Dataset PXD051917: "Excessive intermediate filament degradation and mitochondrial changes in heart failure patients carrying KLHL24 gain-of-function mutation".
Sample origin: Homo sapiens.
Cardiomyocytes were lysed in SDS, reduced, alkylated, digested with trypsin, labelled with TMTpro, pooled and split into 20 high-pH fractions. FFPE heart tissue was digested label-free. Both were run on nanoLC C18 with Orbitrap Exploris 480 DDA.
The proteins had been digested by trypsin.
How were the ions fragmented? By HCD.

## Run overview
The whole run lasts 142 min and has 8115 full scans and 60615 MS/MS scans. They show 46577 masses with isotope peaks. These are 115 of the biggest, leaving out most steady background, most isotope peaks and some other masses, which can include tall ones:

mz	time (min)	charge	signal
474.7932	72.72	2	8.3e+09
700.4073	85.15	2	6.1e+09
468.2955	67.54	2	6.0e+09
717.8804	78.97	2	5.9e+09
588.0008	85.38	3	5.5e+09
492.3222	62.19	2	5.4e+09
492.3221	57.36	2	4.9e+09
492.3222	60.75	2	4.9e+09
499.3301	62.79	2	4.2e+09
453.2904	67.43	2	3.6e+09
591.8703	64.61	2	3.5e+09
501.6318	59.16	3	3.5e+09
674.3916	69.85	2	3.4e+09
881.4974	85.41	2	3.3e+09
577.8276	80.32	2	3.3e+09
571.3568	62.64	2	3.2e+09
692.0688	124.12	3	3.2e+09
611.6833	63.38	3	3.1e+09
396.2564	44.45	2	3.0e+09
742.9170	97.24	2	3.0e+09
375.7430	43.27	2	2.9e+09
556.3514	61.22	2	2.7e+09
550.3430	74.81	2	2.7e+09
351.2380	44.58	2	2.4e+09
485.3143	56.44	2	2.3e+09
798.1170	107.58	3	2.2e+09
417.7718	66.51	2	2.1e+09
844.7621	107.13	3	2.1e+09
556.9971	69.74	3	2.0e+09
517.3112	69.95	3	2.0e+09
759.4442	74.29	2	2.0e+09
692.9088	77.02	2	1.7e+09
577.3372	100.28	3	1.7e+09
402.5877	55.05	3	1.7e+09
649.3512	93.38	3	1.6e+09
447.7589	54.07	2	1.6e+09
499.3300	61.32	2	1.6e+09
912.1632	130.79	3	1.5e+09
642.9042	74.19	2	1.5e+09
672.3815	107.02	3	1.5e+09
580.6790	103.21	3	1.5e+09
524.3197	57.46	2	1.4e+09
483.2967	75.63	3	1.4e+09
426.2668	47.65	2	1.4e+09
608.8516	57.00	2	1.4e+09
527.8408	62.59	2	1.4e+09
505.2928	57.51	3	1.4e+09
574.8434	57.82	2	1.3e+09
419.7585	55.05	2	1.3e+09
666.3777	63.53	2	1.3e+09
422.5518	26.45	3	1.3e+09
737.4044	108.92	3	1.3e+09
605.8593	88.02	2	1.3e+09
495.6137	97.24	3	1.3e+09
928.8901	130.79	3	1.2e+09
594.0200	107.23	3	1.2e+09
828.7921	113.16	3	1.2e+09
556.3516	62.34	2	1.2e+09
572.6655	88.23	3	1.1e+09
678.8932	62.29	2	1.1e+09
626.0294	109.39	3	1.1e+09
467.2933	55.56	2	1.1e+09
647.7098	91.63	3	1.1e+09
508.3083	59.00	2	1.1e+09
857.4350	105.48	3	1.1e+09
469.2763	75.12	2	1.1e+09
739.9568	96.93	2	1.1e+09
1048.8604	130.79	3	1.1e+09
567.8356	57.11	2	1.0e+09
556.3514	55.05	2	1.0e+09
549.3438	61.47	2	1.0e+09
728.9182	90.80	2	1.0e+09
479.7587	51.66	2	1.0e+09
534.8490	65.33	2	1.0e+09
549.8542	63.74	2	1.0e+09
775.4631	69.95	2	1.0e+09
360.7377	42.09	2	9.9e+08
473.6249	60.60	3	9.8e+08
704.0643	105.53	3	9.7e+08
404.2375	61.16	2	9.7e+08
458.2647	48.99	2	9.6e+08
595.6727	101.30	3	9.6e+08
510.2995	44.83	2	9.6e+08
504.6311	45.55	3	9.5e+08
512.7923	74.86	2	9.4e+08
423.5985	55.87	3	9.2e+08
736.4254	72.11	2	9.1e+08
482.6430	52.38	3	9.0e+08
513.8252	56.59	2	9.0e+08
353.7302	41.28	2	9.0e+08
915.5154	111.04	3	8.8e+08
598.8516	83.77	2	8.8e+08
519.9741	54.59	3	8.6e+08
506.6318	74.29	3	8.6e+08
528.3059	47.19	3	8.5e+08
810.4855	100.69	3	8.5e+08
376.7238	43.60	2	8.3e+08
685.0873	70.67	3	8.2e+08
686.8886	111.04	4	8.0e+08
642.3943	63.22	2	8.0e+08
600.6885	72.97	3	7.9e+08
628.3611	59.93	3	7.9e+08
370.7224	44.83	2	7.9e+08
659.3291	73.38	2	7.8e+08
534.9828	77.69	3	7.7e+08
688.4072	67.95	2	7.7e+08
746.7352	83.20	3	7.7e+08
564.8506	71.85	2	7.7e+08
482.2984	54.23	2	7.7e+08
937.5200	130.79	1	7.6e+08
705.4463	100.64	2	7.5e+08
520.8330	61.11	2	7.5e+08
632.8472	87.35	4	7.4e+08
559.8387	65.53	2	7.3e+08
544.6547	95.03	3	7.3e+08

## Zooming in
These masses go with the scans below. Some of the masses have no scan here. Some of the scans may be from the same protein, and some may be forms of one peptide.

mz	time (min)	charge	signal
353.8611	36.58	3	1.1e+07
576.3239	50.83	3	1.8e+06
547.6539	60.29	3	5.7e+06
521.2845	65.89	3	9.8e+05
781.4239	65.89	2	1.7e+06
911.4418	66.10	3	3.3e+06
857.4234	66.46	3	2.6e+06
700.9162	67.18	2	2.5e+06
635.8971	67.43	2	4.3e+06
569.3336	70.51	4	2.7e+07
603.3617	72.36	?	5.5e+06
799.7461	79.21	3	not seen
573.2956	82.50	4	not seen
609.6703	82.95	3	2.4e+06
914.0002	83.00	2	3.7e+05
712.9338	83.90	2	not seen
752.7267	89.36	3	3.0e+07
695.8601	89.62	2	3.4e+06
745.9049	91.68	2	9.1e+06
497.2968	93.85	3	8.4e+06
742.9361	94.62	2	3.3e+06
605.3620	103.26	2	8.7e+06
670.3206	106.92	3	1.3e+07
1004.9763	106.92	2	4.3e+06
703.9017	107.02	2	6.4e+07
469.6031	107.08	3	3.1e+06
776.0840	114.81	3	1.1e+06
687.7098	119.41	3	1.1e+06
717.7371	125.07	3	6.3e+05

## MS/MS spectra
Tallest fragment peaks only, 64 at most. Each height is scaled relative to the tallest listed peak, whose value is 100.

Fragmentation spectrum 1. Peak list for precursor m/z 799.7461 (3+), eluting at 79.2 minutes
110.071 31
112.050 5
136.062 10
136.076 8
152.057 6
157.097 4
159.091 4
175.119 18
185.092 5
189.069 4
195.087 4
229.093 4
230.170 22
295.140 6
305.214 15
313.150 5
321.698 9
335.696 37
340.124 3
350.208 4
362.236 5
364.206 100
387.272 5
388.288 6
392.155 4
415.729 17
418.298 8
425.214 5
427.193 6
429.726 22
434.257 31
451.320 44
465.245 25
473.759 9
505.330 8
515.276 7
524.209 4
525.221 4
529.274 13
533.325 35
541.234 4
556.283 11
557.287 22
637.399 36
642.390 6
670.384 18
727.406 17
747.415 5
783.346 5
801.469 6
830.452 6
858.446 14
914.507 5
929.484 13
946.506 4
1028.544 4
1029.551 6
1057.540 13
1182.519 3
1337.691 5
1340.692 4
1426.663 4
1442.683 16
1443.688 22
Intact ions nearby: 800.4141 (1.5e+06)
Top hit: [TMTpro]-EVHGMAQPSQNNYWK[TMTpro]
Match probability: 0.99
Source protein: Stromal cell-derived factor 2 (SDF2, Q99470)
Explained peaks:
* 451.32 = y1
* 637.40 = y2
* 914.51 = y4
* 1028.54 = y5
* 1340.69 = y8
* 434.26 = b1
* 533.33 = b2
* 670.38 = b3
* 335.70 = b3++
* 727.41 = b4
* 364.21 = b4++
* 858.45 = b5
* 429.73 = b5++
* 929.48 = b6
* 465.25 = b6++
* 1057.54 = b7
* 529.27 = b7++
* 505.33 = a2
* 642.39 = a3
* 830.45 = a5
* 1029.55 = a7
* 157.10 = int(PS-CO)
* 185.09 = int(PS)
* 189.07 = int(GM)
* 195.09 = int(HG)
* 229.09 = int(NN)
* 295.14 = int(QPS-H2O)
* 313.15 = int(QPS)
* 392.16 = int(NNY)
* 427.19 = int(PSQN)
* 541.23 = int(PSQNN)
* 110.07 = immonium H
* 136.08 = immonium Y
* 159.09 = immonium W
* 305.21 = tag ion

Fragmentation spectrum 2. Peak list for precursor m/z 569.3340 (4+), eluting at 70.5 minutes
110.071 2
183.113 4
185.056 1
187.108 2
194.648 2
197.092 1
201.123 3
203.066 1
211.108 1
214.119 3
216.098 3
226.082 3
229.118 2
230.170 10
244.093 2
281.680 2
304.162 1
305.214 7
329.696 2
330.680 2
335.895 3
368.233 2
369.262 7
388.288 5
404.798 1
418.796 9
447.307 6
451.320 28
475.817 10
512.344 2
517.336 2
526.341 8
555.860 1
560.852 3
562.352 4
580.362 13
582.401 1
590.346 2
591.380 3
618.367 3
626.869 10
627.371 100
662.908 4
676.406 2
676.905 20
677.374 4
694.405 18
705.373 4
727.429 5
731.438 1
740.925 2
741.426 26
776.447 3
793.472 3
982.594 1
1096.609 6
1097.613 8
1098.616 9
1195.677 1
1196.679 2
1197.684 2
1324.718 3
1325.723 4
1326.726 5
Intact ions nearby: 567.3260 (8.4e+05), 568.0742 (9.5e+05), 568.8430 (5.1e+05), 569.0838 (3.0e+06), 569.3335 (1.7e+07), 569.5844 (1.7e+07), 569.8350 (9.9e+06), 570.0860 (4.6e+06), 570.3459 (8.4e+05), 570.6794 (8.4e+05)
Top hit: no reliable match

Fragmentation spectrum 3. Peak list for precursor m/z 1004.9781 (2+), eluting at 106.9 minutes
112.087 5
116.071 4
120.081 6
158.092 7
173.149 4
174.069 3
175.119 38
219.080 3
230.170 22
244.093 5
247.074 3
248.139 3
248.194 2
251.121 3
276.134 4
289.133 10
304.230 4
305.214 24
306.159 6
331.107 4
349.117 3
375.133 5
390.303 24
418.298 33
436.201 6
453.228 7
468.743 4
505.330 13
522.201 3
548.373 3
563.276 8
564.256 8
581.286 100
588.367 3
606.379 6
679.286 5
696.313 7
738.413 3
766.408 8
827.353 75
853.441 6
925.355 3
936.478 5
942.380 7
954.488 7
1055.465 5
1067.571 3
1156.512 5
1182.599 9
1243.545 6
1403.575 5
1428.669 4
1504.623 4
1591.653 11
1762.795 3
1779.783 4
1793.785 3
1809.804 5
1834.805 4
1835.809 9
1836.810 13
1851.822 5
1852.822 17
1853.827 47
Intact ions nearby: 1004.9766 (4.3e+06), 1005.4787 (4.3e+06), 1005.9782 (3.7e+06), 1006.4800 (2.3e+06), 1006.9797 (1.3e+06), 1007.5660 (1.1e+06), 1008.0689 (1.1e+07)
Top hit: [TMTpro]-LSTC[Carbamidomethyl]STLDMDQFMR
Match probability: 0.99
Source protein: Transforming growth factor beta-2 proprotein (TGFB2, P61812)
Explained peaks:
* 175.12 = y1
* 306.16 = y2
* 453.23 = y3
* 581.29 = y4
* 696.31 = y5
* 827.35 = y6
* 942.38 = y7
* 1055.47 = y8
* 1156.51 = y9
* 1243.55 = y10
* 1403.58 = y11
* 1504.62 = y12
* 1591.65 = y13
* 418.30 = b1
* 505.33 = b2
* 606.38 = b3
* 766.41 = b4
* 853.44 = b5
* 954.49 = b6
* 1067.57 = b7
* 1182.60 = b8
* 1428.67 = b10
* 158.09 = y1-NH3
* 289.13 = y2-NH3
* 436.20 = y3-NH3
* 563.28 = y4-H2O
* 564.26 = y4-NH3
* 679.29 = y5-NH3
* 925.36 = y7-NH3
* 588.37 = b3-H2O
* 936.48 = b6-H2O
* 390.30 = a1
* 738.41 = a4
* 219.08 = int(DM-CO)
* 244.09 = int(DQ)
* 247.07 = int(DM)
* 248.14 = int(QF-CO)
* 276.13 = int(QF)
* 331.11 = int(STC[Carbamidomethyl]-H2O)
* 349.12 = int(STC[Carbamidomethyl])
* 375.13 = int(MDQ)
* 522.20 = int(MDQF)
* 112.09 = immonium R-NH3
* 120.08 = immonium F
* 305.21 = tag ion

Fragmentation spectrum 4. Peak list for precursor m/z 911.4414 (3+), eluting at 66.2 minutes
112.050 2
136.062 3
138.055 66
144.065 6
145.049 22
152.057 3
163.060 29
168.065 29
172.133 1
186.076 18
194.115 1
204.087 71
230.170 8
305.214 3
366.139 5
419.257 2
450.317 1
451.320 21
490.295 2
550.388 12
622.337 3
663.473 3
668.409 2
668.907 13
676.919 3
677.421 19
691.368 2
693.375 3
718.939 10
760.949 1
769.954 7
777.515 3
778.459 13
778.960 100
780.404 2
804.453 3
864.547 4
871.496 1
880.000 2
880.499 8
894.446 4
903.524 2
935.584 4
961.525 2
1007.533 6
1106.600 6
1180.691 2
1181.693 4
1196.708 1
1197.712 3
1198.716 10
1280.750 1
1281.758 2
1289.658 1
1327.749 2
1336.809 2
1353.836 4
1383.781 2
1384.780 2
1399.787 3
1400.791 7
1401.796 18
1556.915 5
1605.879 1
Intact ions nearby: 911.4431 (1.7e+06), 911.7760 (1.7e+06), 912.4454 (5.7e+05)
Top hit: [TMTpro]-N[Glycan:HexNAc2Hex6]ASNLVK[TMTpro]
Match probability: 0.90
Source protein: Transforming growth factor beta-2 proprotein (TGFB2, P61812)
Explained peaks:
* 451.32 = y1
* 550.39 = y2
* 663.47 = y3
* 777.52 = y4
* 864.55 = y5
* 935.58 = y6
* 419.26 = b1
* 490.30 = b2
* 691.37 = b4
* 804.45 = b5
* 903.52 = b6
* 138.06 = oxonium HexNAc fragment
* 144.07 = oxonium HexNAc fragment
* 168.07 = oxonium HexNAc-2H2O
* 186.08 = oxonium HexNAc-H2O
* 204.09 = oxonium HexNAc
* 366.14 = oxonium HexHexNAc
* 677.42 = Y0++
* 778.96 = Y1++
* 880.50 = Y2++
* 961.53 = Y3++
* 1353.84 = Y0
* 1556.92 = Y1
* 305.21 = tag ion

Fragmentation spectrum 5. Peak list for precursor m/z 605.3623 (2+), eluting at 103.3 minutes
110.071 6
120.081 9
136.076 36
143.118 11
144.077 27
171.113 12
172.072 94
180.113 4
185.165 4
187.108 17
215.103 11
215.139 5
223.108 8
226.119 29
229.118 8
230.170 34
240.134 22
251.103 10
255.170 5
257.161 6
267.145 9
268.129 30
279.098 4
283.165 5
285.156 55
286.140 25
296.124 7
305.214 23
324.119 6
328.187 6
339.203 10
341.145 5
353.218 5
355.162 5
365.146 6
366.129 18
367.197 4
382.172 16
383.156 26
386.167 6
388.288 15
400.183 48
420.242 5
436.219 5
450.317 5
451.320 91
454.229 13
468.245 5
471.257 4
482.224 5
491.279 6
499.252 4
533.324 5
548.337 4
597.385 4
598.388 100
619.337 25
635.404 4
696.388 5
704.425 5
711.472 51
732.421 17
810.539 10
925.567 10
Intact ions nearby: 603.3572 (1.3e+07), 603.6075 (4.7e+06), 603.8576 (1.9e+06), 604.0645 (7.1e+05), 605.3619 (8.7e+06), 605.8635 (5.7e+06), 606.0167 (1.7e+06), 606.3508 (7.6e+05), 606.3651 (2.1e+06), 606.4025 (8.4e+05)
Top hit: NGLDVLFK[TMTpro]
Match probability: 0.99
Source protein: Mitochondrial 2-oxoglutarate/malate carrier protein (SLC25A11, Q02978)
Explained peaks:
* 451.32 = y1
* 598.39 = y2
* 711.47 = y3
* 810.54 = y4
* 925.57 = y5
* 548.34 = y7++
* 172.07 = b2
* 285.16 = b3
* 400.18 = b4
* 499.25 = b5
* 267.15 = b3-H2O
* 268.13 = b3-NH3
* 382.17 = b4-H2O
* 383.16 = b4-NH3
* 482.22 = b5-NH3
* 144.08 = a2
* 257.16 = a3
* 471.26 = a5
* 143.12 = int(GL-CO)
* 171.11 = int(GL)
* 187.11 = int(DV-CO)
* 215.10 = int(DV)
* 229.12 = int(LD)
* 286.14 = int(GLD)
* 328.19 = int(LDV)
* 120.08 = immonium F
* 305.21 = tag ion

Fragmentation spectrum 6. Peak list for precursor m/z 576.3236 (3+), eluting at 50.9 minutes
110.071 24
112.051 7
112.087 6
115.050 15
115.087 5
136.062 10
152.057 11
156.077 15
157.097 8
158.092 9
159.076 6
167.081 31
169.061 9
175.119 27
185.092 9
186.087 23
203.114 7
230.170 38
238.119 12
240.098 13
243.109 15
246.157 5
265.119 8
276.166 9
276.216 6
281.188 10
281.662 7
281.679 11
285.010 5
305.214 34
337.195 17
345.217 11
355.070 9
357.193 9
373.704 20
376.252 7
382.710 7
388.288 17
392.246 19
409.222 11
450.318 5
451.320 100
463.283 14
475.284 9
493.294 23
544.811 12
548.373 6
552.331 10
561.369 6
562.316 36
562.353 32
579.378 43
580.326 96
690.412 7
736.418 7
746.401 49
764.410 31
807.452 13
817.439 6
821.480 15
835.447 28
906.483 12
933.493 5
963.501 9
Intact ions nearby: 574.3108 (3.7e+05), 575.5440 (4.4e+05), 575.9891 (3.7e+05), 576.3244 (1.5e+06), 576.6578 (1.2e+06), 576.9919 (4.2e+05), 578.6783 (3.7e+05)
Top hit: [TMTpro]-STSPSAAGGQQK[TMTpro]
Match probability: 0.99
Source protein: Zinc finger protein 800 (ZNF800, Q2TB10)
Explained peaks:
* 451.32 = y1
* 579.38 = y2
* 821.48 = y5
* 392.25 = b1
* 493.29 = b2
* 580.33 = b3
* 764.41 = b5
* 835.45 = b6
* 906.48 = b7
* 963.50 = b8
* 561.37 = y2-H2O
* 562.35 = y2-NH3
* 281.68 = y2-NH3++
* 690.41 = y3-NH3
* 475.28 = b2-H2O
* 562.32 = b3-H2O
* 746.40 = b5-H2O
* 817.44 = b6-H2O
* 552.33 = a3
* 736.42 = a5
* 807.45 = a6
* 115.05 = int(GG)
* 157.10 = int(SP-CO)
* 158.09 = int(GQ-CO)
* 159.08 = int(SA)
* 167.08 = int(SP-H2O)
* 185.09 = int(SP)
* 186.09 = int(GQ)
* 243.11 = int(GGQ)
* 305.21 = tag ion

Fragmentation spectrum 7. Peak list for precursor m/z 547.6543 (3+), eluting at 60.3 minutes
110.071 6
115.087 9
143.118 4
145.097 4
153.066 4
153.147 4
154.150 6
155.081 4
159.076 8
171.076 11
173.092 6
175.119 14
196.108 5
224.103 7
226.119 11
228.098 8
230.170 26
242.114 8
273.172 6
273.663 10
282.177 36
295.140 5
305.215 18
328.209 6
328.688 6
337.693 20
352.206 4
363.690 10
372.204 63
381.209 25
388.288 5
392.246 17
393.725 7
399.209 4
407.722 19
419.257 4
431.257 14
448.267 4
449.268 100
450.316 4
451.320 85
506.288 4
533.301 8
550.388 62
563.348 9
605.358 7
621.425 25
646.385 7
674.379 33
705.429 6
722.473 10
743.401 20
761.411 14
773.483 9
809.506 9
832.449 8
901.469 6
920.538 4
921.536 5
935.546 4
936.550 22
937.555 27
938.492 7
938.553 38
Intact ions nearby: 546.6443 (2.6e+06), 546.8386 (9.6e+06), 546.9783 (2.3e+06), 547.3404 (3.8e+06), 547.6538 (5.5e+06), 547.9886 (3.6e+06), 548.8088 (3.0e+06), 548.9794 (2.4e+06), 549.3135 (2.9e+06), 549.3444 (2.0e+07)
Top hit: [TMTpro]-SGPQSASTAVK[TMTpro]
Match probability: 0.99
Source protein: Death-inducer obliterator 1 (DIDO1, Q9BTC0)
Explained peaks:
* 451.32 = y1
* 550.39 = y2
* 621.43 = y3
* 722.47 = y4
* 809.51 = y5
* 392.25 = b1
* 449.27 = b2
* 674.38 = b4
* 761.41 = b5
* 832.45 = b6
* 431.26 = b2-H2O
* 743.40 = b5-H2O
* 901.47 = b7-H2O
* 646.39 = a4
* 145.10 = int(TA-CO)
* 155.08 = int(GP)
* 159.08 = int(SA)
* 173.09 = int(TA)
* 226.12 = int(PQ)
* 305.22 = tag ion

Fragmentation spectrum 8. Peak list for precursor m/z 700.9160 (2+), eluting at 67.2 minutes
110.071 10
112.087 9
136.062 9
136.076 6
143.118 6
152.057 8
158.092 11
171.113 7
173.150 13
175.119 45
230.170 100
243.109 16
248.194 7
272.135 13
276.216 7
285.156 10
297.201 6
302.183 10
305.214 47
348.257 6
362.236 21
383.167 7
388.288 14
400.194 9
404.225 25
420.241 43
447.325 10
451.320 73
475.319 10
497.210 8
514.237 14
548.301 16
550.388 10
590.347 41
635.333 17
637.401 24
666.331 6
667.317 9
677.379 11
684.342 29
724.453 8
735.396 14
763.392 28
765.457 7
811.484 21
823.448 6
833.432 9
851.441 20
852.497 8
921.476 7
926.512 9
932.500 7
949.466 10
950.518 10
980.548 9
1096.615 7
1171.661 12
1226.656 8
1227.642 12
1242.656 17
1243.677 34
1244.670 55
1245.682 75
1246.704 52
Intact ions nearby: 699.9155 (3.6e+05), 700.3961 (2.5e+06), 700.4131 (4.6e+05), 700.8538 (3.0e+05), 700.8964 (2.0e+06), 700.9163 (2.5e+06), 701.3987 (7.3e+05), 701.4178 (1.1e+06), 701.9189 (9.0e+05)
Top hit: [TMTpro]-GIDSSSVK[TMTpro]
Match probability: 0.99
Source protein: Wee1-like protein kinase (WEE1, P30291)
Explained peaks:
* 451.32 = y1
* 550.39 = y2
* 724.45 = y4
* 811.48 = y5
* 926.51 = y6
* 362.24 = b1
* 475.32 = b2
* 590.35 = b3
* 677.38 = b4
* 851.44 = b6
* 950.52 = b7
* 833.43 = b6-H2O
* 932.50 = b7-H2O
* 447.33 = a2
* 823.45 = a6
* 305.21 = tag ion

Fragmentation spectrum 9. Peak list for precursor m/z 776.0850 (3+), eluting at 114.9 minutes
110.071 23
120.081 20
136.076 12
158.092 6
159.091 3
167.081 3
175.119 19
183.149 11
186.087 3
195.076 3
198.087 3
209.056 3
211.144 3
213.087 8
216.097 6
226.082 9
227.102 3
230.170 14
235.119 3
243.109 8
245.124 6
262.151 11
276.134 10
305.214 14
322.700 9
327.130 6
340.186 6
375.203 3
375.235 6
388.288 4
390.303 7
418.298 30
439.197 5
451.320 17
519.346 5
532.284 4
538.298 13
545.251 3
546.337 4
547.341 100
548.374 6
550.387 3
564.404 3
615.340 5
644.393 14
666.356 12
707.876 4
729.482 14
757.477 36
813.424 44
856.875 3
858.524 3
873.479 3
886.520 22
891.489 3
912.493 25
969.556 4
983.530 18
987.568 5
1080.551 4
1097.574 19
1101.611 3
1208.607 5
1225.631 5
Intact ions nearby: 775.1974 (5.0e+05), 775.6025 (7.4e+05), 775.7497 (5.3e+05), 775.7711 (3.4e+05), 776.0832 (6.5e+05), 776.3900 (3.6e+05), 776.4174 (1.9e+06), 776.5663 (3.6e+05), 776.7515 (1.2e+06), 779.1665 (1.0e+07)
Top hit: [TMTpro]-LEPIETNQNAVFQYISR
Match probability: 0.99
Source protein: Zinc finger protein 800 (ZNF800, Q2TB10)
Explained peaks:
* 175.12 = y1
* 262.15 = y2
* 375.24 = y3
* 538.30 = y4
* 666.36 = y5
* 813.42 = y6
* 912.49 = y7
* 983.53 = y8
* 1097.57 = y9
* 1225.63 = y10
* 418.30 = b1
* 547.34 = b2
* 644.39 = b3
* 757.48 = b4
* 886.52 = b5
* 987.57 = b6
* 1101.61 = b7
* 158.09 = y1-NH3
* 245.12 = y2-NH3
* 1080.55 = y9-NH3
* 1208.61 = y10-NH3
* 969.56 = b6-H2O
* 390.30 = a1
* 519.35 = a2
* 729.48 = a4
* 858.52 = a5
* 183.15 = int(PI-CO)
* 186.09 = int(NA)
* 198.09 = int(TN-H2O)
* 211.14 = int(PI)
* 216.10 = int(TN)
* 227.10 = int(EP)
* 243.11 = int(NQ)
* 276.13 = int(FQ)
* 340.19 = int(EPI)
* 375.20 = int(VFQ)
* 439.20 = int(FQY)
* 120.08 = immonium F
* 136.08 = immonium Y
* 305.21 = tag ion

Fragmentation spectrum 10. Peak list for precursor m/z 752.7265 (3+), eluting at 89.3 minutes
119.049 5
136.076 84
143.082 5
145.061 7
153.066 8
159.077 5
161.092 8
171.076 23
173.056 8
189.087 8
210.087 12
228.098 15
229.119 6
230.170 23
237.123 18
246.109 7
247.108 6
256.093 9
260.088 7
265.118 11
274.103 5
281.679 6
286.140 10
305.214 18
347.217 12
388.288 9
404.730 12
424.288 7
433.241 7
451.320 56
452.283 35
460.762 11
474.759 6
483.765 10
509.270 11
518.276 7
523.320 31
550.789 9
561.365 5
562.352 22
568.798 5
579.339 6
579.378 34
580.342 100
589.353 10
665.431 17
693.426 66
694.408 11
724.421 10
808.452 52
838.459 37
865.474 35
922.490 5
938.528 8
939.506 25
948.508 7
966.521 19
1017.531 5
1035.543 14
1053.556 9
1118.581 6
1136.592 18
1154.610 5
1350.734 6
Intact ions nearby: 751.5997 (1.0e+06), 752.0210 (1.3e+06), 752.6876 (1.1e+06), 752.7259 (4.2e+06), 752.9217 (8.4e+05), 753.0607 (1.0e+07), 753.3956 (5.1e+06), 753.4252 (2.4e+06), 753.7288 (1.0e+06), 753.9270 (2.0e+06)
Top hit: [TMTpro]-FAGIDGTSTYTSGDQK[TMTpro]
Match probability: 0.99
Source protein: Transforming growth factor beta-2 proprotein (TGFB2, P61812)
Explained peaks:
* 451.32 = y1
* 579.38 = y2
* 694.41 = y3
* 838.46 = y5
* 939.51 = y6
* 452.28 = b1
* 523.32 = b2
* 580.34 = b3
* 693.43 = b4
* 808.45 = b5
* 865.47 = b6
* 966.52 = b7
* 1053.56 = b8
* 1154.61 = b9
* 561.37 = y2-H2O
* 562.35 = y2-NH3
* 281.68 = y2-NH3++
* 948.51 = b7-H2O
* 1035.54 = b8-H2O
* 1136.59 = b9-H2O
* 424.29 = a1
* 665.43 = a4
* 938.53 = a7
* 145.06 = int(SG)
* 159.08 = int(GT)
* 161.09 = int(TS-CO)
* 171.08 = int(TS-H2O)
* 173.06 = int(DG)
* 189.09 = int(TS)
* 228.10 = int(GTS-H2O)
* 229.12 = int(ID)
* 237.12 = int(TY-CO)
* 246.11 = int(GTS)
* 247.11 = int(TY-H2O)
* 256.09 = int(DGT-H2O)
* 260.09 = int(SGD)
* 265.12 = int(TY)
* 274.10 = int(DGT)
* 286.14 = int(GID)
* 136.08 = immonium Y
* 305.21 = tag ion

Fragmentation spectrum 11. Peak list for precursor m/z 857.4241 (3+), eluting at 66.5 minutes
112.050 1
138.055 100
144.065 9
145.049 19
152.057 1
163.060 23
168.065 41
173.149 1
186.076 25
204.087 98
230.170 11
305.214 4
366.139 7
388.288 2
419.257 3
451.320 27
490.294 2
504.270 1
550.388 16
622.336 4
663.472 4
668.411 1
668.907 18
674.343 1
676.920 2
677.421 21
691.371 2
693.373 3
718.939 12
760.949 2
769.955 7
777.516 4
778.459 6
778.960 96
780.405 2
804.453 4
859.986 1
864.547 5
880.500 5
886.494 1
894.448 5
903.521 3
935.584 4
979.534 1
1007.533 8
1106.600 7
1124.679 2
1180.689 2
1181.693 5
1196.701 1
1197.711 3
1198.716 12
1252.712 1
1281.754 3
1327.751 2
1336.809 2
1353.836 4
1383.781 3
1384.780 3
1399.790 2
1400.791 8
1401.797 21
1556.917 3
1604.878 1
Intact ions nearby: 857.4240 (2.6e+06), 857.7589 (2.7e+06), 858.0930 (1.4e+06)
Top hit: [TMTpro]-N[Glycan:HexNAc2Hex5]ASNLVK[TMTpro]
Match probability: 0.90
Source protein: Transforming growth factor beta-2 proprotein (TGFB2, P61812)
Explained peaks:
* 451.32 = y1
* 550.39 = y2
* 663.47 = y3
* 777.52 = y4
* 864.55 = y5
* 935.58 = y6
* 419.26 = b1
* 490.29 = b2
* 691.37 = b4
* 804.45 = b5
* 903.52 = b6
* 674.34 = b4-NH3
* 886.49 = b6-NH3
* 138.06 = oxonium HexNAc fragment
* 144.07 = oxonium HexNAc fragment
* 168.07 = oxonium HexNAc-2H2O
* 186.08 = oxonium HexNAc-H2O
* 204.09 = oxonium HexNAc
* 366.14 = oxonium HexHexNAc
* 677.42 = Y0++
* 778.96 = Y1++
* 880.50 = Y2++
* 1353.84 = Y0
* 1556.92 = Y1
* 305.21 = tag ion

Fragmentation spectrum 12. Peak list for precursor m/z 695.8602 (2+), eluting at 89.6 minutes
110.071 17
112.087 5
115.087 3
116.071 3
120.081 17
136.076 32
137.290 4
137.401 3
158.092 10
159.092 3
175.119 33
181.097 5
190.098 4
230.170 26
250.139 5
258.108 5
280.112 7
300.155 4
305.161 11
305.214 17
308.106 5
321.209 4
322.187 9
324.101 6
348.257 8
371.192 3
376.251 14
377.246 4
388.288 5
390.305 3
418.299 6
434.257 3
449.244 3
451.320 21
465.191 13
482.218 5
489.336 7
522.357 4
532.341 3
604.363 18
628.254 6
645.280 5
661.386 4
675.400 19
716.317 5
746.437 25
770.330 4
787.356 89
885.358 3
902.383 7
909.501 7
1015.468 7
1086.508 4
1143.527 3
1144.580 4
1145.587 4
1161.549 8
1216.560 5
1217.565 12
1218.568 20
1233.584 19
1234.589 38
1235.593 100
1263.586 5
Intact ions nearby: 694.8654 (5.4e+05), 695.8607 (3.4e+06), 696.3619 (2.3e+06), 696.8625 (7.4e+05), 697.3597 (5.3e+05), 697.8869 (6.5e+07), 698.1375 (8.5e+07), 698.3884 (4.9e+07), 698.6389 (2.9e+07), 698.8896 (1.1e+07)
Top hit: [TMTpro]-ALDAAYC[Carbamidomethyl]FR
Match probability: 0.99
Source protein: Transforming growth factor beta-2 proprotein (TGFB2, P61812)
Explained peaks:
* 175.12 = y1
* 322.19 = y2
* 482.22 = y3
* 645.28 = y4
* 716.32 = y5
* 787.36 = y6
* 902.38 = y7
* 1015.47 = y8
* 376.25 = b1
* 489.34 = b2
* 604.36 = b3
* 675.40 = b4
* 746.44 = b5
* 909.50 = b6
* 158.09 = y1-NH3
* 305.16 = y2-NH3
* 465.19 = y3-NH3
* 628.25 = y4-NH3
* 770.33 = y6-NH3
* 885.36 = y7-NH3
* 348.26 = a1
* 258.11 = int(DAA)
* 280.11 = int(C[Carbamidomethyl]F-CO)
* 300.16 = int(LDA)
* 308.11 = int(C[Carbamidomethyl]F)
* 324.10 = int(YC[Carbamidomethyl])
* 371.19 = int(LDAA)
* 112.09 = immonium R-NH3
* 120.08 = immonium F
* 136.08 = immonium Y
* 305.21 = tag ion

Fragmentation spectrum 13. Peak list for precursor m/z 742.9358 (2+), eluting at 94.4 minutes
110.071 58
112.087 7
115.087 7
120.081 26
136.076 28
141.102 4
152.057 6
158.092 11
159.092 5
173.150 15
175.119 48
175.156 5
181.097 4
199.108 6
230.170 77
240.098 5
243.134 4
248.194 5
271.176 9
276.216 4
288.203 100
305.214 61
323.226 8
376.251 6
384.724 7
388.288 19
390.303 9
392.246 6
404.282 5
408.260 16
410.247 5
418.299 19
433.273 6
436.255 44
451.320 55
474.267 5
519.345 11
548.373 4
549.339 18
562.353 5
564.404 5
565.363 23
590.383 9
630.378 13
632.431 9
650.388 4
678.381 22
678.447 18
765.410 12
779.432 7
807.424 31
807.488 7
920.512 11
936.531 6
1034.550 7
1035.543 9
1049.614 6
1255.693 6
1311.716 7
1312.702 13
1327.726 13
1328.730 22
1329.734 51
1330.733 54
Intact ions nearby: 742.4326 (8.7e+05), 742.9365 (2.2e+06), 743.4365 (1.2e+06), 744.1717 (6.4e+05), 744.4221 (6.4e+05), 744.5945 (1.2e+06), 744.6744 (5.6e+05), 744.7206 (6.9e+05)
Top hit: [TMTpro]-MLEELNK[TMTpro]
Match probability: 0.99
Source protein: Death-inducer obliterator 1 (DIDO1, Q9BTC0)
Explained peaks:
* 451.32 = y1
* 565.36 = y2
* 678.45 = y3
* 807.49 = y4
* 936.53 = y5
* 1049.61 = y6
* 436.26 = b1
* 549.34 = b2
* 678.38 = b3
* 807.42 = b4
* 920.51 = b5
* 1034.55 = b6
* 408.26 = a1
* 650.39 = a3
* 779.43 = a4
* 305.21 = tag ion

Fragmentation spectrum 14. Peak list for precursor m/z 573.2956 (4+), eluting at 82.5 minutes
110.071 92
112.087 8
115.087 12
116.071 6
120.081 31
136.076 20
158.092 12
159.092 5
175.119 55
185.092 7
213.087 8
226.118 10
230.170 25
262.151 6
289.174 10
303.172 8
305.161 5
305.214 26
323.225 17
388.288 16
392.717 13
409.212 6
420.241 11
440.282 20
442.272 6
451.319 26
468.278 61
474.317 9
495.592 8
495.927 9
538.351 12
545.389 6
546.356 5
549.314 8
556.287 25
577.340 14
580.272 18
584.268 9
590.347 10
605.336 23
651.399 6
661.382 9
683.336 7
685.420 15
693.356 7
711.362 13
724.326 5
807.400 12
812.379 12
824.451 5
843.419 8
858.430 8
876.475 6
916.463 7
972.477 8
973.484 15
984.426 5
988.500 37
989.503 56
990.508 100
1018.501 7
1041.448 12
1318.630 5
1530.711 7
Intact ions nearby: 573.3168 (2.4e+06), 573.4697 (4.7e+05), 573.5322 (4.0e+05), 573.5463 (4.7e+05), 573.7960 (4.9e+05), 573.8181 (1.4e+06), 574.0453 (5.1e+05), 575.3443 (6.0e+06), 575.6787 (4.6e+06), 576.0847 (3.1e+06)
Top hit: [TMTpro]-YHPDK[TMTpro]GGDEVMFMR
Match probability: 0.99
Source protein: Translocation protein SEC63 homolog (SEC63, Q9UGP8)
Explained peaks:
* 175.12 = y1
* 584.27 = y4
* 683.34 = y5
* 812.38 = y6
* 984.43 = y8
* 1041.45 = y9
* 843.42 = y12++
* 468.28 = b1
* 605.34 = b2
* 303.17 = b2++
* 409.21 = b4++
* 158.09 = y1-NH3
* 440.28 = a1
* 577.34 = a2
* 110.07 = immonium H
* 112.09 = immonium R-NH3
* 120.08 = immonium F
* 136.08 = immonium Y
* 305.21 = tag ion

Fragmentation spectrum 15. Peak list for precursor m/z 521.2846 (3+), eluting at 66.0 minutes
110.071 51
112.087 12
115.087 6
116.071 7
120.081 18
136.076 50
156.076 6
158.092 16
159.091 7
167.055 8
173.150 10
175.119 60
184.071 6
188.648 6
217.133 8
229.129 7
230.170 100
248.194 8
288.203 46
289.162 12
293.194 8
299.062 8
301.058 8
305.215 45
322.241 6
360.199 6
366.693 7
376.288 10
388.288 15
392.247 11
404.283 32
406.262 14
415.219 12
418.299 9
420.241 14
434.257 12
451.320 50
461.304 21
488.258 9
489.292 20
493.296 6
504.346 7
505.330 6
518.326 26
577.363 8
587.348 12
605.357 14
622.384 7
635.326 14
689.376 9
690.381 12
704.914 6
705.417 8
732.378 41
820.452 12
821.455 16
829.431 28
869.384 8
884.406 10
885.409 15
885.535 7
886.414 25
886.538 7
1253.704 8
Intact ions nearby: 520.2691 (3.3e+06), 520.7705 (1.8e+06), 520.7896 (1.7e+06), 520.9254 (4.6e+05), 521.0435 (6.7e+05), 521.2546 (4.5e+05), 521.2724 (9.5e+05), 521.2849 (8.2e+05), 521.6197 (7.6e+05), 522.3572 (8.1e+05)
Top hit: [TMTpro]-VGGSQPPFQGQR
Match probability: 0.99
Source protein: Death-inducer obliterator 1 (DIDO1, Q9BTC0)
Explained peaks:
* 175.12 = y1
* 360.20 = y3
* 488.26 = y4
* 635.33 = y5
* 732.38 = y6
* 366.69 = y6++
* 829.43 = y7
* 415.22 = y7++
* 404.28 = b1
* 461.30 = b2
* 518.33 = b3
* 605.36 = b4
* 158.09 = y1-NH3
* 587.35 = b4-H2O
* 376.29 = a1
* 577.36 = a4
* 112.09 = immonium R-NH3
* 120.08 = immonium F
* 305.22 = tag ion

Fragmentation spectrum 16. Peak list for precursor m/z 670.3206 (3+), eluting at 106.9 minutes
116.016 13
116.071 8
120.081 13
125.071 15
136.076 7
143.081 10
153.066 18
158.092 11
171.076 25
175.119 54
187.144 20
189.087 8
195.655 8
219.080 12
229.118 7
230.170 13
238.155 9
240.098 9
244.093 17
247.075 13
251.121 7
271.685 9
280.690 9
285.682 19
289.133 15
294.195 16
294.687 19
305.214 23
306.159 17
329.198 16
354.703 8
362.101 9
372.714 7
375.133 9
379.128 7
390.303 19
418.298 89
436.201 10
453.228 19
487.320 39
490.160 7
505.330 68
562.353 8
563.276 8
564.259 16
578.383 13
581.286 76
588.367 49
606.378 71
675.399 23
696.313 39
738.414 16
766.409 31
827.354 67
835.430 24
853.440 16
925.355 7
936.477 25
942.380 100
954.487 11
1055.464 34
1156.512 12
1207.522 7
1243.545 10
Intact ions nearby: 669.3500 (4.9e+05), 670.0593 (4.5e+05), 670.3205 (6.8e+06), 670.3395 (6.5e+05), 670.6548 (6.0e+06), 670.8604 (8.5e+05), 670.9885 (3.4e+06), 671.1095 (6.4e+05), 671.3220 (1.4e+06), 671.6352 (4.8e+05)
The same neutral mass as scan 3, in a different charge state and at about the same time. The peaks in common include scan 3's y3, y4, y5, y6, y7, y8, y9 and y10.
Top hit: [TMTpro]-LSTC[Carbamidomethyl]STLDMDQFMR
Match probability: 0.99
Source protein: Transforming growth factor beta-2 proprotein (TGFB2, P61812)
Explained peaks:
* 175.12 = y1
* 306.16 = y2
* 453.23 = y3
* 581.29 = y4
* 696.31 = y5
* 827.35 = y6
* 942.38 = y7
* 1055.46 = y8
* 1156.51 = y9
* 1243.55 = y10
* 418.30 = b1
* 505.33 = b2
* 606.38 = b3
* 766.41 = b4
* 853.44 = b5
* 954.49 = b6
* 158.09 = y1-NH3
* 289.13 = y2-NH3
* 436.20 = y3-NH3
* 563.28 = y4-H2O
* 564.26 = y4-NH3
* 925.36 = y7-NH3
* 487.32 = b2-H2O
* 588.37 = b3-H2O
* 835.43 = b5-H2O
* 936.48 = b6-H2O
* 390.30 = a1
* 578.38 = a3
* 738.41 = a4
* 171.08 = int(ST-H2O)
* 189.09 = int(ST)
* 219.08 = int(DM-CO)
* 229.12 = int(LD)
* 244.09 = int(DQ)
* 247.08 = int(DM)
* 362.10 = int(DMD)
* 375.13 = int(MDQ)
* 490.16 = int(DMDQ)
* 120.08 = immonium F
* 305.21 = tag ion

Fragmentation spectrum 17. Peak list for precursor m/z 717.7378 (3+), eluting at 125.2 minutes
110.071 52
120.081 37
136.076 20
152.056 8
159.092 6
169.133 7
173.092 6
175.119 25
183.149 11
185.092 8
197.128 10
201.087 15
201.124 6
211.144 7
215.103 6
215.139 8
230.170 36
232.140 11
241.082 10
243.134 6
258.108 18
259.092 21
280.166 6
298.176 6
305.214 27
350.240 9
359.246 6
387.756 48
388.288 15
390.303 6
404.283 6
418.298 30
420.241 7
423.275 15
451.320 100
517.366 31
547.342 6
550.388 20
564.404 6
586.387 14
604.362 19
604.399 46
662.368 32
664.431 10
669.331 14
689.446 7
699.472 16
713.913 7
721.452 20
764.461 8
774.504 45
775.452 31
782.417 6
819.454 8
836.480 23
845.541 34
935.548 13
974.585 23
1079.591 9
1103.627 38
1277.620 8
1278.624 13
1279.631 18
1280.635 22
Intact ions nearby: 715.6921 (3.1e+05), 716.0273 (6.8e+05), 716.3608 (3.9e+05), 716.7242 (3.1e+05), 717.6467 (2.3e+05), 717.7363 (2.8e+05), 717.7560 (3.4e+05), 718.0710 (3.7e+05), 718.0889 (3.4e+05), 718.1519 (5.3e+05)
Top hit: [TMTpro]-DLELPLSPSLLGGPGPER
Match probability: 0.90
Source protein: ETS domain-containing protein Elk-1 (ELK1, P19419)
Explained peaks:
* 175.12 = y1
* 669.33 = y7
* 782.42 = y8
* 1079.59 = y11
* 420.24 = b1
* 662.37 = b3
* 775.45 = b4
* 305.21 = tag ion

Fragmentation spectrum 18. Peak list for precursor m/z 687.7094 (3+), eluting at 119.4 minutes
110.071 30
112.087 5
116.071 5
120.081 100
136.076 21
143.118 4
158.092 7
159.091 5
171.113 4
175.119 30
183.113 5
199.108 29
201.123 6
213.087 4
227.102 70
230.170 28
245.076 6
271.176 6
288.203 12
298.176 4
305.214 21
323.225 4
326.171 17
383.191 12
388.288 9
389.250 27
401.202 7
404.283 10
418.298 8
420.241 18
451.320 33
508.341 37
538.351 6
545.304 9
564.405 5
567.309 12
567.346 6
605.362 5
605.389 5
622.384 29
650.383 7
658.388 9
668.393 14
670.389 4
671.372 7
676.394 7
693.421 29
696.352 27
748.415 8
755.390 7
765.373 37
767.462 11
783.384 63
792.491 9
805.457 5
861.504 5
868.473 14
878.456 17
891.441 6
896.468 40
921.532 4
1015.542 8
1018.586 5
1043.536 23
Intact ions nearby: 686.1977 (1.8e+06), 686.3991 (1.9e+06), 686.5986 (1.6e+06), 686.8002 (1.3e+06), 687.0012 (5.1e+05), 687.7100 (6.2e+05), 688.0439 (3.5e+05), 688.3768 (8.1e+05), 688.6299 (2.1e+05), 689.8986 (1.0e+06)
Top hit: [TMTpro]-DFESLFPEVANGK[TMTpro]
Match probability: 0.99
Source protein: Cobalamin trafficking protein CblD (MMADHC, Q9H3L0)
Explained peaks:
* 451.32 = y1
* 508.34 = y2
* 622.38 = y3
* 693.42 = y4
* 792.49 = y5
* 921.53 = y6
* 1018.59 = y7
* 420.24 = b1
* 567.31 = b2
* 696.35 = b3
* 783.38 = b4
* 896.47 = b5
* 1043.54 = b6
* 605.36 = y3-NH3
* 676.39 = y4-NH3
* 765.37 = b4-H2O
* 878.46 = b5-H2O
* 755.39 = a4
* 868.47 = a5
* 1015.54 = a6
* 143.12 = int(VA-CO)
* 171.11 = int(VA)
* 183.11 = int(SL-H2O)
* 199.11 = int(PE-CO)
* 201.12 = int(SL)
* 227.10 = int(PE)
* 326.17 = int(PEV)
* 120.08 = immonium F
* 305.21 = tag ion

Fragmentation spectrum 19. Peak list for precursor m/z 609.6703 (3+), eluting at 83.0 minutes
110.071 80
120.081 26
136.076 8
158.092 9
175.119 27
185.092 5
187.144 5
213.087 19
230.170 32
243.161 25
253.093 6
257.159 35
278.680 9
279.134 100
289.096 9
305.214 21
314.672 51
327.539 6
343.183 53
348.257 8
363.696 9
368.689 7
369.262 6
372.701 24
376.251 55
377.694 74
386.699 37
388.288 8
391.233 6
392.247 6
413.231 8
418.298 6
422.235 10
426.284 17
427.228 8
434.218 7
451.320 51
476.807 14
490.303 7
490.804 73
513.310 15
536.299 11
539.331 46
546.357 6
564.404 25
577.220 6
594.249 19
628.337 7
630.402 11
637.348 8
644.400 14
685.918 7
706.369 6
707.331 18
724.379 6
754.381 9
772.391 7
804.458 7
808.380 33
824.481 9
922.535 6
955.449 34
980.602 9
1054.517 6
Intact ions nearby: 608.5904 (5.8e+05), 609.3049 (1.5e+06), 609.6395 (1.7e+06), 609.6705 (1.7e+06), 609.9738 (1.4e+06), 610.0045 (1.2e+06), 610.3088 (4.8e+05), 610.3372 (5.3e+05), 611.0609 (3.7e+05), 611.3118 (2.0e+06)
Top hit: [TMTpro]-K[TMTpro]NEPPLTC[Carbamidomethyl]PY
Match probability: 0.98
Source protein: Translocation protein SEC63 homolog (SEC63, Q9UGP8)
Explained peaks:
* 279.13 = y2
* 369.26 = b1++
* 426.28 = b2++
* 980.60 = b3
* 490.80 = b3++
* 539.33 = b4++
* 644.40 = b6++
* 685.92 = b7-H2O++
* 136.08 = immonium Y
* 305.21 = tag ion

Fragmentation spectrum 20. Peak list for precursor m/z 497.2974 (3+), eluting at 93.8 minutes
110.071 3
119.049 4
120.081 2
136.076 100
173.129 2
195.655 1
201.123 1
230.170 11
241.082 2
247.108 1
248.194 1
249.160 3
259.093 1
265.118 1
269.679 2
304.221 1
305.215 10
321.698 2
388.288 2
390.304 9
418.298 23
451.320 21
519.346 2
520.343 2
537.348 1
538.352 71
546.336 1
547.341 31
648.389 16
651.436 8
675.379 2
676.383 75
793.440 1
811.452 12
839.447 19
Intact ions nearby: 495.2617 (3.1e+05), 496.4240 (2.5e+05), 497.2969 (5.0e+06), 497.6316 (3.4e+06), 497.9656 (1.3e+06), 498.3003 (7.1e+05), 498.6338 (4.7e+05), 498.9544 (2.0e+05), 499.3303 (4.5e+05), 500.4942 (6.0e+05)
Top hit: [TMTpro]-IEEYISK[TMTpro]
Match probability: 0.50
Alternatives: [TMTpro]-LEEYISK[TMTpro], 0.50
Source protein: Myelin regulatory factor (MYRF, Q9Y2G1) (or a close relative)
Explained peaks (top candidate):
* 451.32 = y1
* 538.35 = y2
* 269.68 = y2++
* 651.44 = y3
* 418.30 = b1
* 547.34 = b2
* 676.38 = b3
* 839.45 = b4
* 520.34 = y2-H2O
* 390.30 = a1
* 519.35 = a2
* 648.39 = a3
* 811.45 = a4
* 173.13 = int(IS-CO)
* 201.12 = int(IS)
* 241.08 = int(EE-H2O)
* 259.09 = int(EE)
* 136.08 = immonium Y
* 305.22 = tag ion

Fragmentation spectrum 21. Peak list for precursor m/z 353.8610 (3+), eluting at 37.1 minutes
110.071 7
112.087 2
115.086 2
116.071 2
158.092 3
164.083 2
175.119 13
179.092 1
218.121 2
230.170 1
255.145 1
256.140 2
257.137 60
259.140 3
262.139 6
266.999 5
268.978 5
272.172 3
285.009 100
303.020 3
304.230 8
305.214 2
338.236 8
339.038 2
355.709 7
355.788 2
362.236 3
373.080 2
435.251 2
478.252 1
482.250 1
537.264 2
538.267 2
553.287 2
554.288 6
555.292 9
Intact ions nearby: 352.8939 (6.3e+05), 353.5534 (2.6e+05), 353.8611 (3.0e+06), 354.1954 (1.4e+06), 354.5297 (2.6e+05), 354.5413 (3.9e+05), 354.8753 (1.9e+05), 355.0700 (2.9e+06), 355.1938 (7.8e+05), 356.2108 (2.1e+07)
Top hit: no peptide assigned

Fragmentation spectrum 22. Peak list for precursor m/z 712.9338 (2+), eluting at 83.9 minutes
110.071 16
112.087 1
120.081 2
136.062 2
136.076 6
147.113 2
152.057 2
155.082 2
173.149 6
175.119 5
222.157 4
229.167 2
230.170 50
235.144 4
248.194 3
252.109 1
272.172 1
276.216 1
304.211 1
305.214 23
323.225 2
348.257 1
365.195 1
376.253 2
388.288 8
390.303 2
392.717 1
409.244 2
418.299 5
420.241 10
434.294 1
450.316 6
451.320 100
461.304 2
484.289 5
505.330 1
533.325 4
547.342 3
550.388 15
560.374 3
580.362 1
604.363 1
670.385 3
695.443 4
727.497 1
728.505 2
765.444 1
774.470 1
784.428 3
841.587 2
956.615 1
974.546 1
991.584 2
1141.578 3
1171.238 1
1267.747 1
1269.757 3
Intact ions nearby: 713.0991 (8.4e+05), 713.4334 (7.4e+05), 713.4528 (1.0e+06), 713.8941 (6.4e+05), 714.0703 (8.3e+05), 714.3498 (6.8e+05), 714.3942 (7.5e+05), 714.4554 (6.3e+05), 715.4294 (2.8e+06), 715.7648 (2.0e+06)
Top hit: [TMTpro]-IELNAEK[TMTpro]
Match probability: 0.60
Alternatives: [TMTpro]-LELNAEK[TMTpro], 0.10; another sequence or form, 0.30
Source protein: Wee1-like protein kinase (WEE1, P30291) (or a close relative), if the peptide is right
Explained peaks (top candidate):
* 451.32 = y1
* 580.36 = y2
* 765.44 = y4
* 418.30 = b1
* 547.34 = b2
* 774.47 = b4
* 974.55 = b6
* 434.29 = y1-NH3
* 390.30 = a1
* 305.21 = tag ion

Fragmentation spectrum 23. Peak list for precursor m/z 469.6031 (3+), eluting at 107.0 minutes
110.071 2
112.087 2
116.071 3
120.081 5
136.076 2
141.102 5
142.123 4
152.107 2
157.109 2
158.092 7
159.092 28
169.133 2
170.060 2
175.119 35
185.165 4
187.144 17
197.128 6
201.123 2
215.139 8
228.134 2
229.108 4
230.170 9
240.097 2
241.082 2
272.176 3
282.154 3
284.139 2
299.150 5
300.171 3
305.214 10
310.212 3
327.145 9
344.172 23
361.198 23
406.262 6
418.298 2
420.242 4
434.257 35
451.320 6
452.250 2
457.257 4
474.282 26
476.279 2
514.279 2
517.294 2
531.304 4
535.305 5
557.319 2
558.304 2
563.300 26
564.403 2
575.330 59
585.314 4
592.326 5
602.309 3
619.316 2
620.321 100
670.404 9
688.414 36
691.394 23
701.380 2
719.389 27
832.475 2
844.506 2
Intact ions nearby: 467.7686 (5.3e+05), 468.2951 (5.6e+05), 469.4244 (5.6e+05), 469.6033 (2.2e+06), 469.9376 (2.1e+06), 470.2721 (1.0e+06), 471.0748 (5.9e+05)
Top hit: [TMTpro]-EEGVLTLWR
Match probability: 0.99
Source protein: Mitochondrial 2-oxoglutarate/malate carrier protein (SLC25A11, Q02978)
Explained peaks:
* 175.12 = y1
* 361.20 = y2
* 474.28 = y3
* 575.33 = y4
* 688.41 = y5
* 844.51 = y7
* 434.26 = b1
* 563.30 = b2
* 620.32 = b3
* 719.39 = b4
* 832.48 = b5
* 157.11 = y1-H2O
* 158.09 = y1-NH3
* 344.17 = y2-NH3
* 457.26 = y3-NH3
* 557.32 = y4-H2O
* 558.30 = y4-NH3
* 670.40 = y5-H2O
* 602.31 = b3-H2O
* 701.38 = b4-H2O
* 406.26 = a1
* 535.31 = a2
* 592.33 = a3
* 691.39 = a4
* 187.14 = int(LT-CO)
* 197.13 = int(LT-H2O)
* 215.14 = int(LT)
* 272.18 = int(LW-CO)
* 300.17 = int(LW)
* 112.09 = immonium R-NH3
* 159.09 = immonium W
* 305.21 = tag ion

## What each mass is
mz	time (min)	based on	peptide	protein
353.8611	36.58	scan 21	not assigned	-
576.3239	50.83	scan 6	[TMTpro]-STSPSAAGGQQK[TMTpro]	ZNF800
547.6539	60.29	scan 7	[TMTpro]-SGPQSASTAVK[TMTpro]	DIDO1
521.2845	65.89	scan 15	[TMTpro]-VGGSQPPFQGQR	DIDO1
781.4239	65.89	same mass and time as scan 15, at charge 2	[TMTpro]-VGGSQPPFQGQR	DIDO1
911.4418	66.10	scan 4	[TMTpro]-N[Glycan:HexNAc2Hex6]ASNLVK[TMTpro]	TGFB2
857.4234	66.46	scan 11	[TMTpro]-N[Glycan:HexNAc2Hex5]ASNLVK[TMTpro]	TGFB2
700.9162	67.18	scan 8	[TMTpro]-GIDSSSVK[TMTpro]	WEE1
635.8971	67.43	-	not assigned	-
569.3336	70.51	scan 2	not assigned	-
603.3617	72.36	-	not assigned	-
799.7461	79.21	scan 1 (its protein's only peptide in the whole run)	[TMTpro]-EVHGMAQPSQNNYWK[TMTpro]	SDF2 (rests on one peptide)
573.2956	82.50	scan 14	[TMTpro]-YHPDK[TMTpro]GGDEVMFMR	SEC63
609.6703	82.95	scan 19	[TMTpro]-K[TMTpro]NEPPLTC[Carbamidomethyl]PY	SEC63
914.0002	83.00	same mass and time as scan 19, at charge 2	[TMTpro]-K[TMTpro]NEPPLTC[Carbamidomethyl]PY	SEC63
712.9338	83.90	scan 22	[TMTpro]-IELNAEK[TMTpro] (uncertain)	WEE1 (or a close relative), if the peptide is right
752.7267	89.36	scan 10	[TMTpro]-FAGIDGTSTYTSGDQK[TMTpro]	TGFB2
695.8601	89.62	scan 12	[TMTpro]-ALDAAYC[Carbamidomethyl]FR	TGFB2
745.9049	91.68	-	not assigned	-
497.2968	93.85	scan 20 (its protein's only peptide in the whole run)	[TMTpro]-IEEYISK[TMTpro] (I or L uncertain)	MYRF (or a close relative) (rests on one peptide)
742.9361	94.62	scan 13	[TMTpro]-MLEELNK[TMTpro]	DIDO1
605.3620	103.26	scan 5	NGLDVLFK[TMTpro]	SLC25A11
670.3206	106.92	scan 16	[TMTpro]-LSTC[Carbamidomethyl]STLDMDQFMR	TGFB2
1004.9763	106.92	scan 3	[TMTpro]-LSTC[Carbamidomethyl]STLDMDQFMR	TGFB2
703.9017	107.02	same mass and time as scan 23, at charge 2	[TMTpro]-EEGVLTLWR	SLC25A11
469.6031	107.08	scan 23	[TMTpro]-EEGVLTLWR	SLC25A11
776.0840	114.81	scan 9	[TMTpro]-LEPIETNQNAVFQYISR	ZNF800
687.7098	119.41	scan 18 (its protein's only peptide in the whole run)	[TMTpro]-DFESLFPEVANGK[TMTpro]	MMADHC (rests on one peptide)
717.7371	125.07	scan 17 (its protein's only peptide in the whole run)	[TMTpro]-DLELPLSPSLLGGPGPER	ELK1 (rests on one peptide)

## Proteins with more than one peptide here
- Scans 3, 4, 10, 11, 12 and 16: 4 peptides of Transforming growth factor beta-2 proprotein (TGFB2, P61812). These scans cover residues 21-34, 140-146, 250-265 and 303-311 of its 414 residues.
- Scans 5 and 23: 2 peptides of Mitochondrial 2-oxoglutarate/malate carrier protein (SLC25A11, Q02978). These scans cover residues 174-182 and 261-268 of its 314 residues.
- Scans 6 and 9: 2 peptides of Zinc finger protein 800 (ZNF800, Q2TB10). These scans cover residues 133-149 and 460-471 of its 664 residues.
- Scans 7, 13 and 15: 3 peptides of Death-inducer obliterator 1 (DIDO1, Q9BTC0). These scans cover residues 123-133, 1478-1484 and 1743-1754 of its 2240 residues.
- Scans 14 and 19: 2 peptides of Translocation protein SEC63 homolog (SEC63, Q9UGP8). These scans cover residues 131-144 and 288-297 of its 760 residues.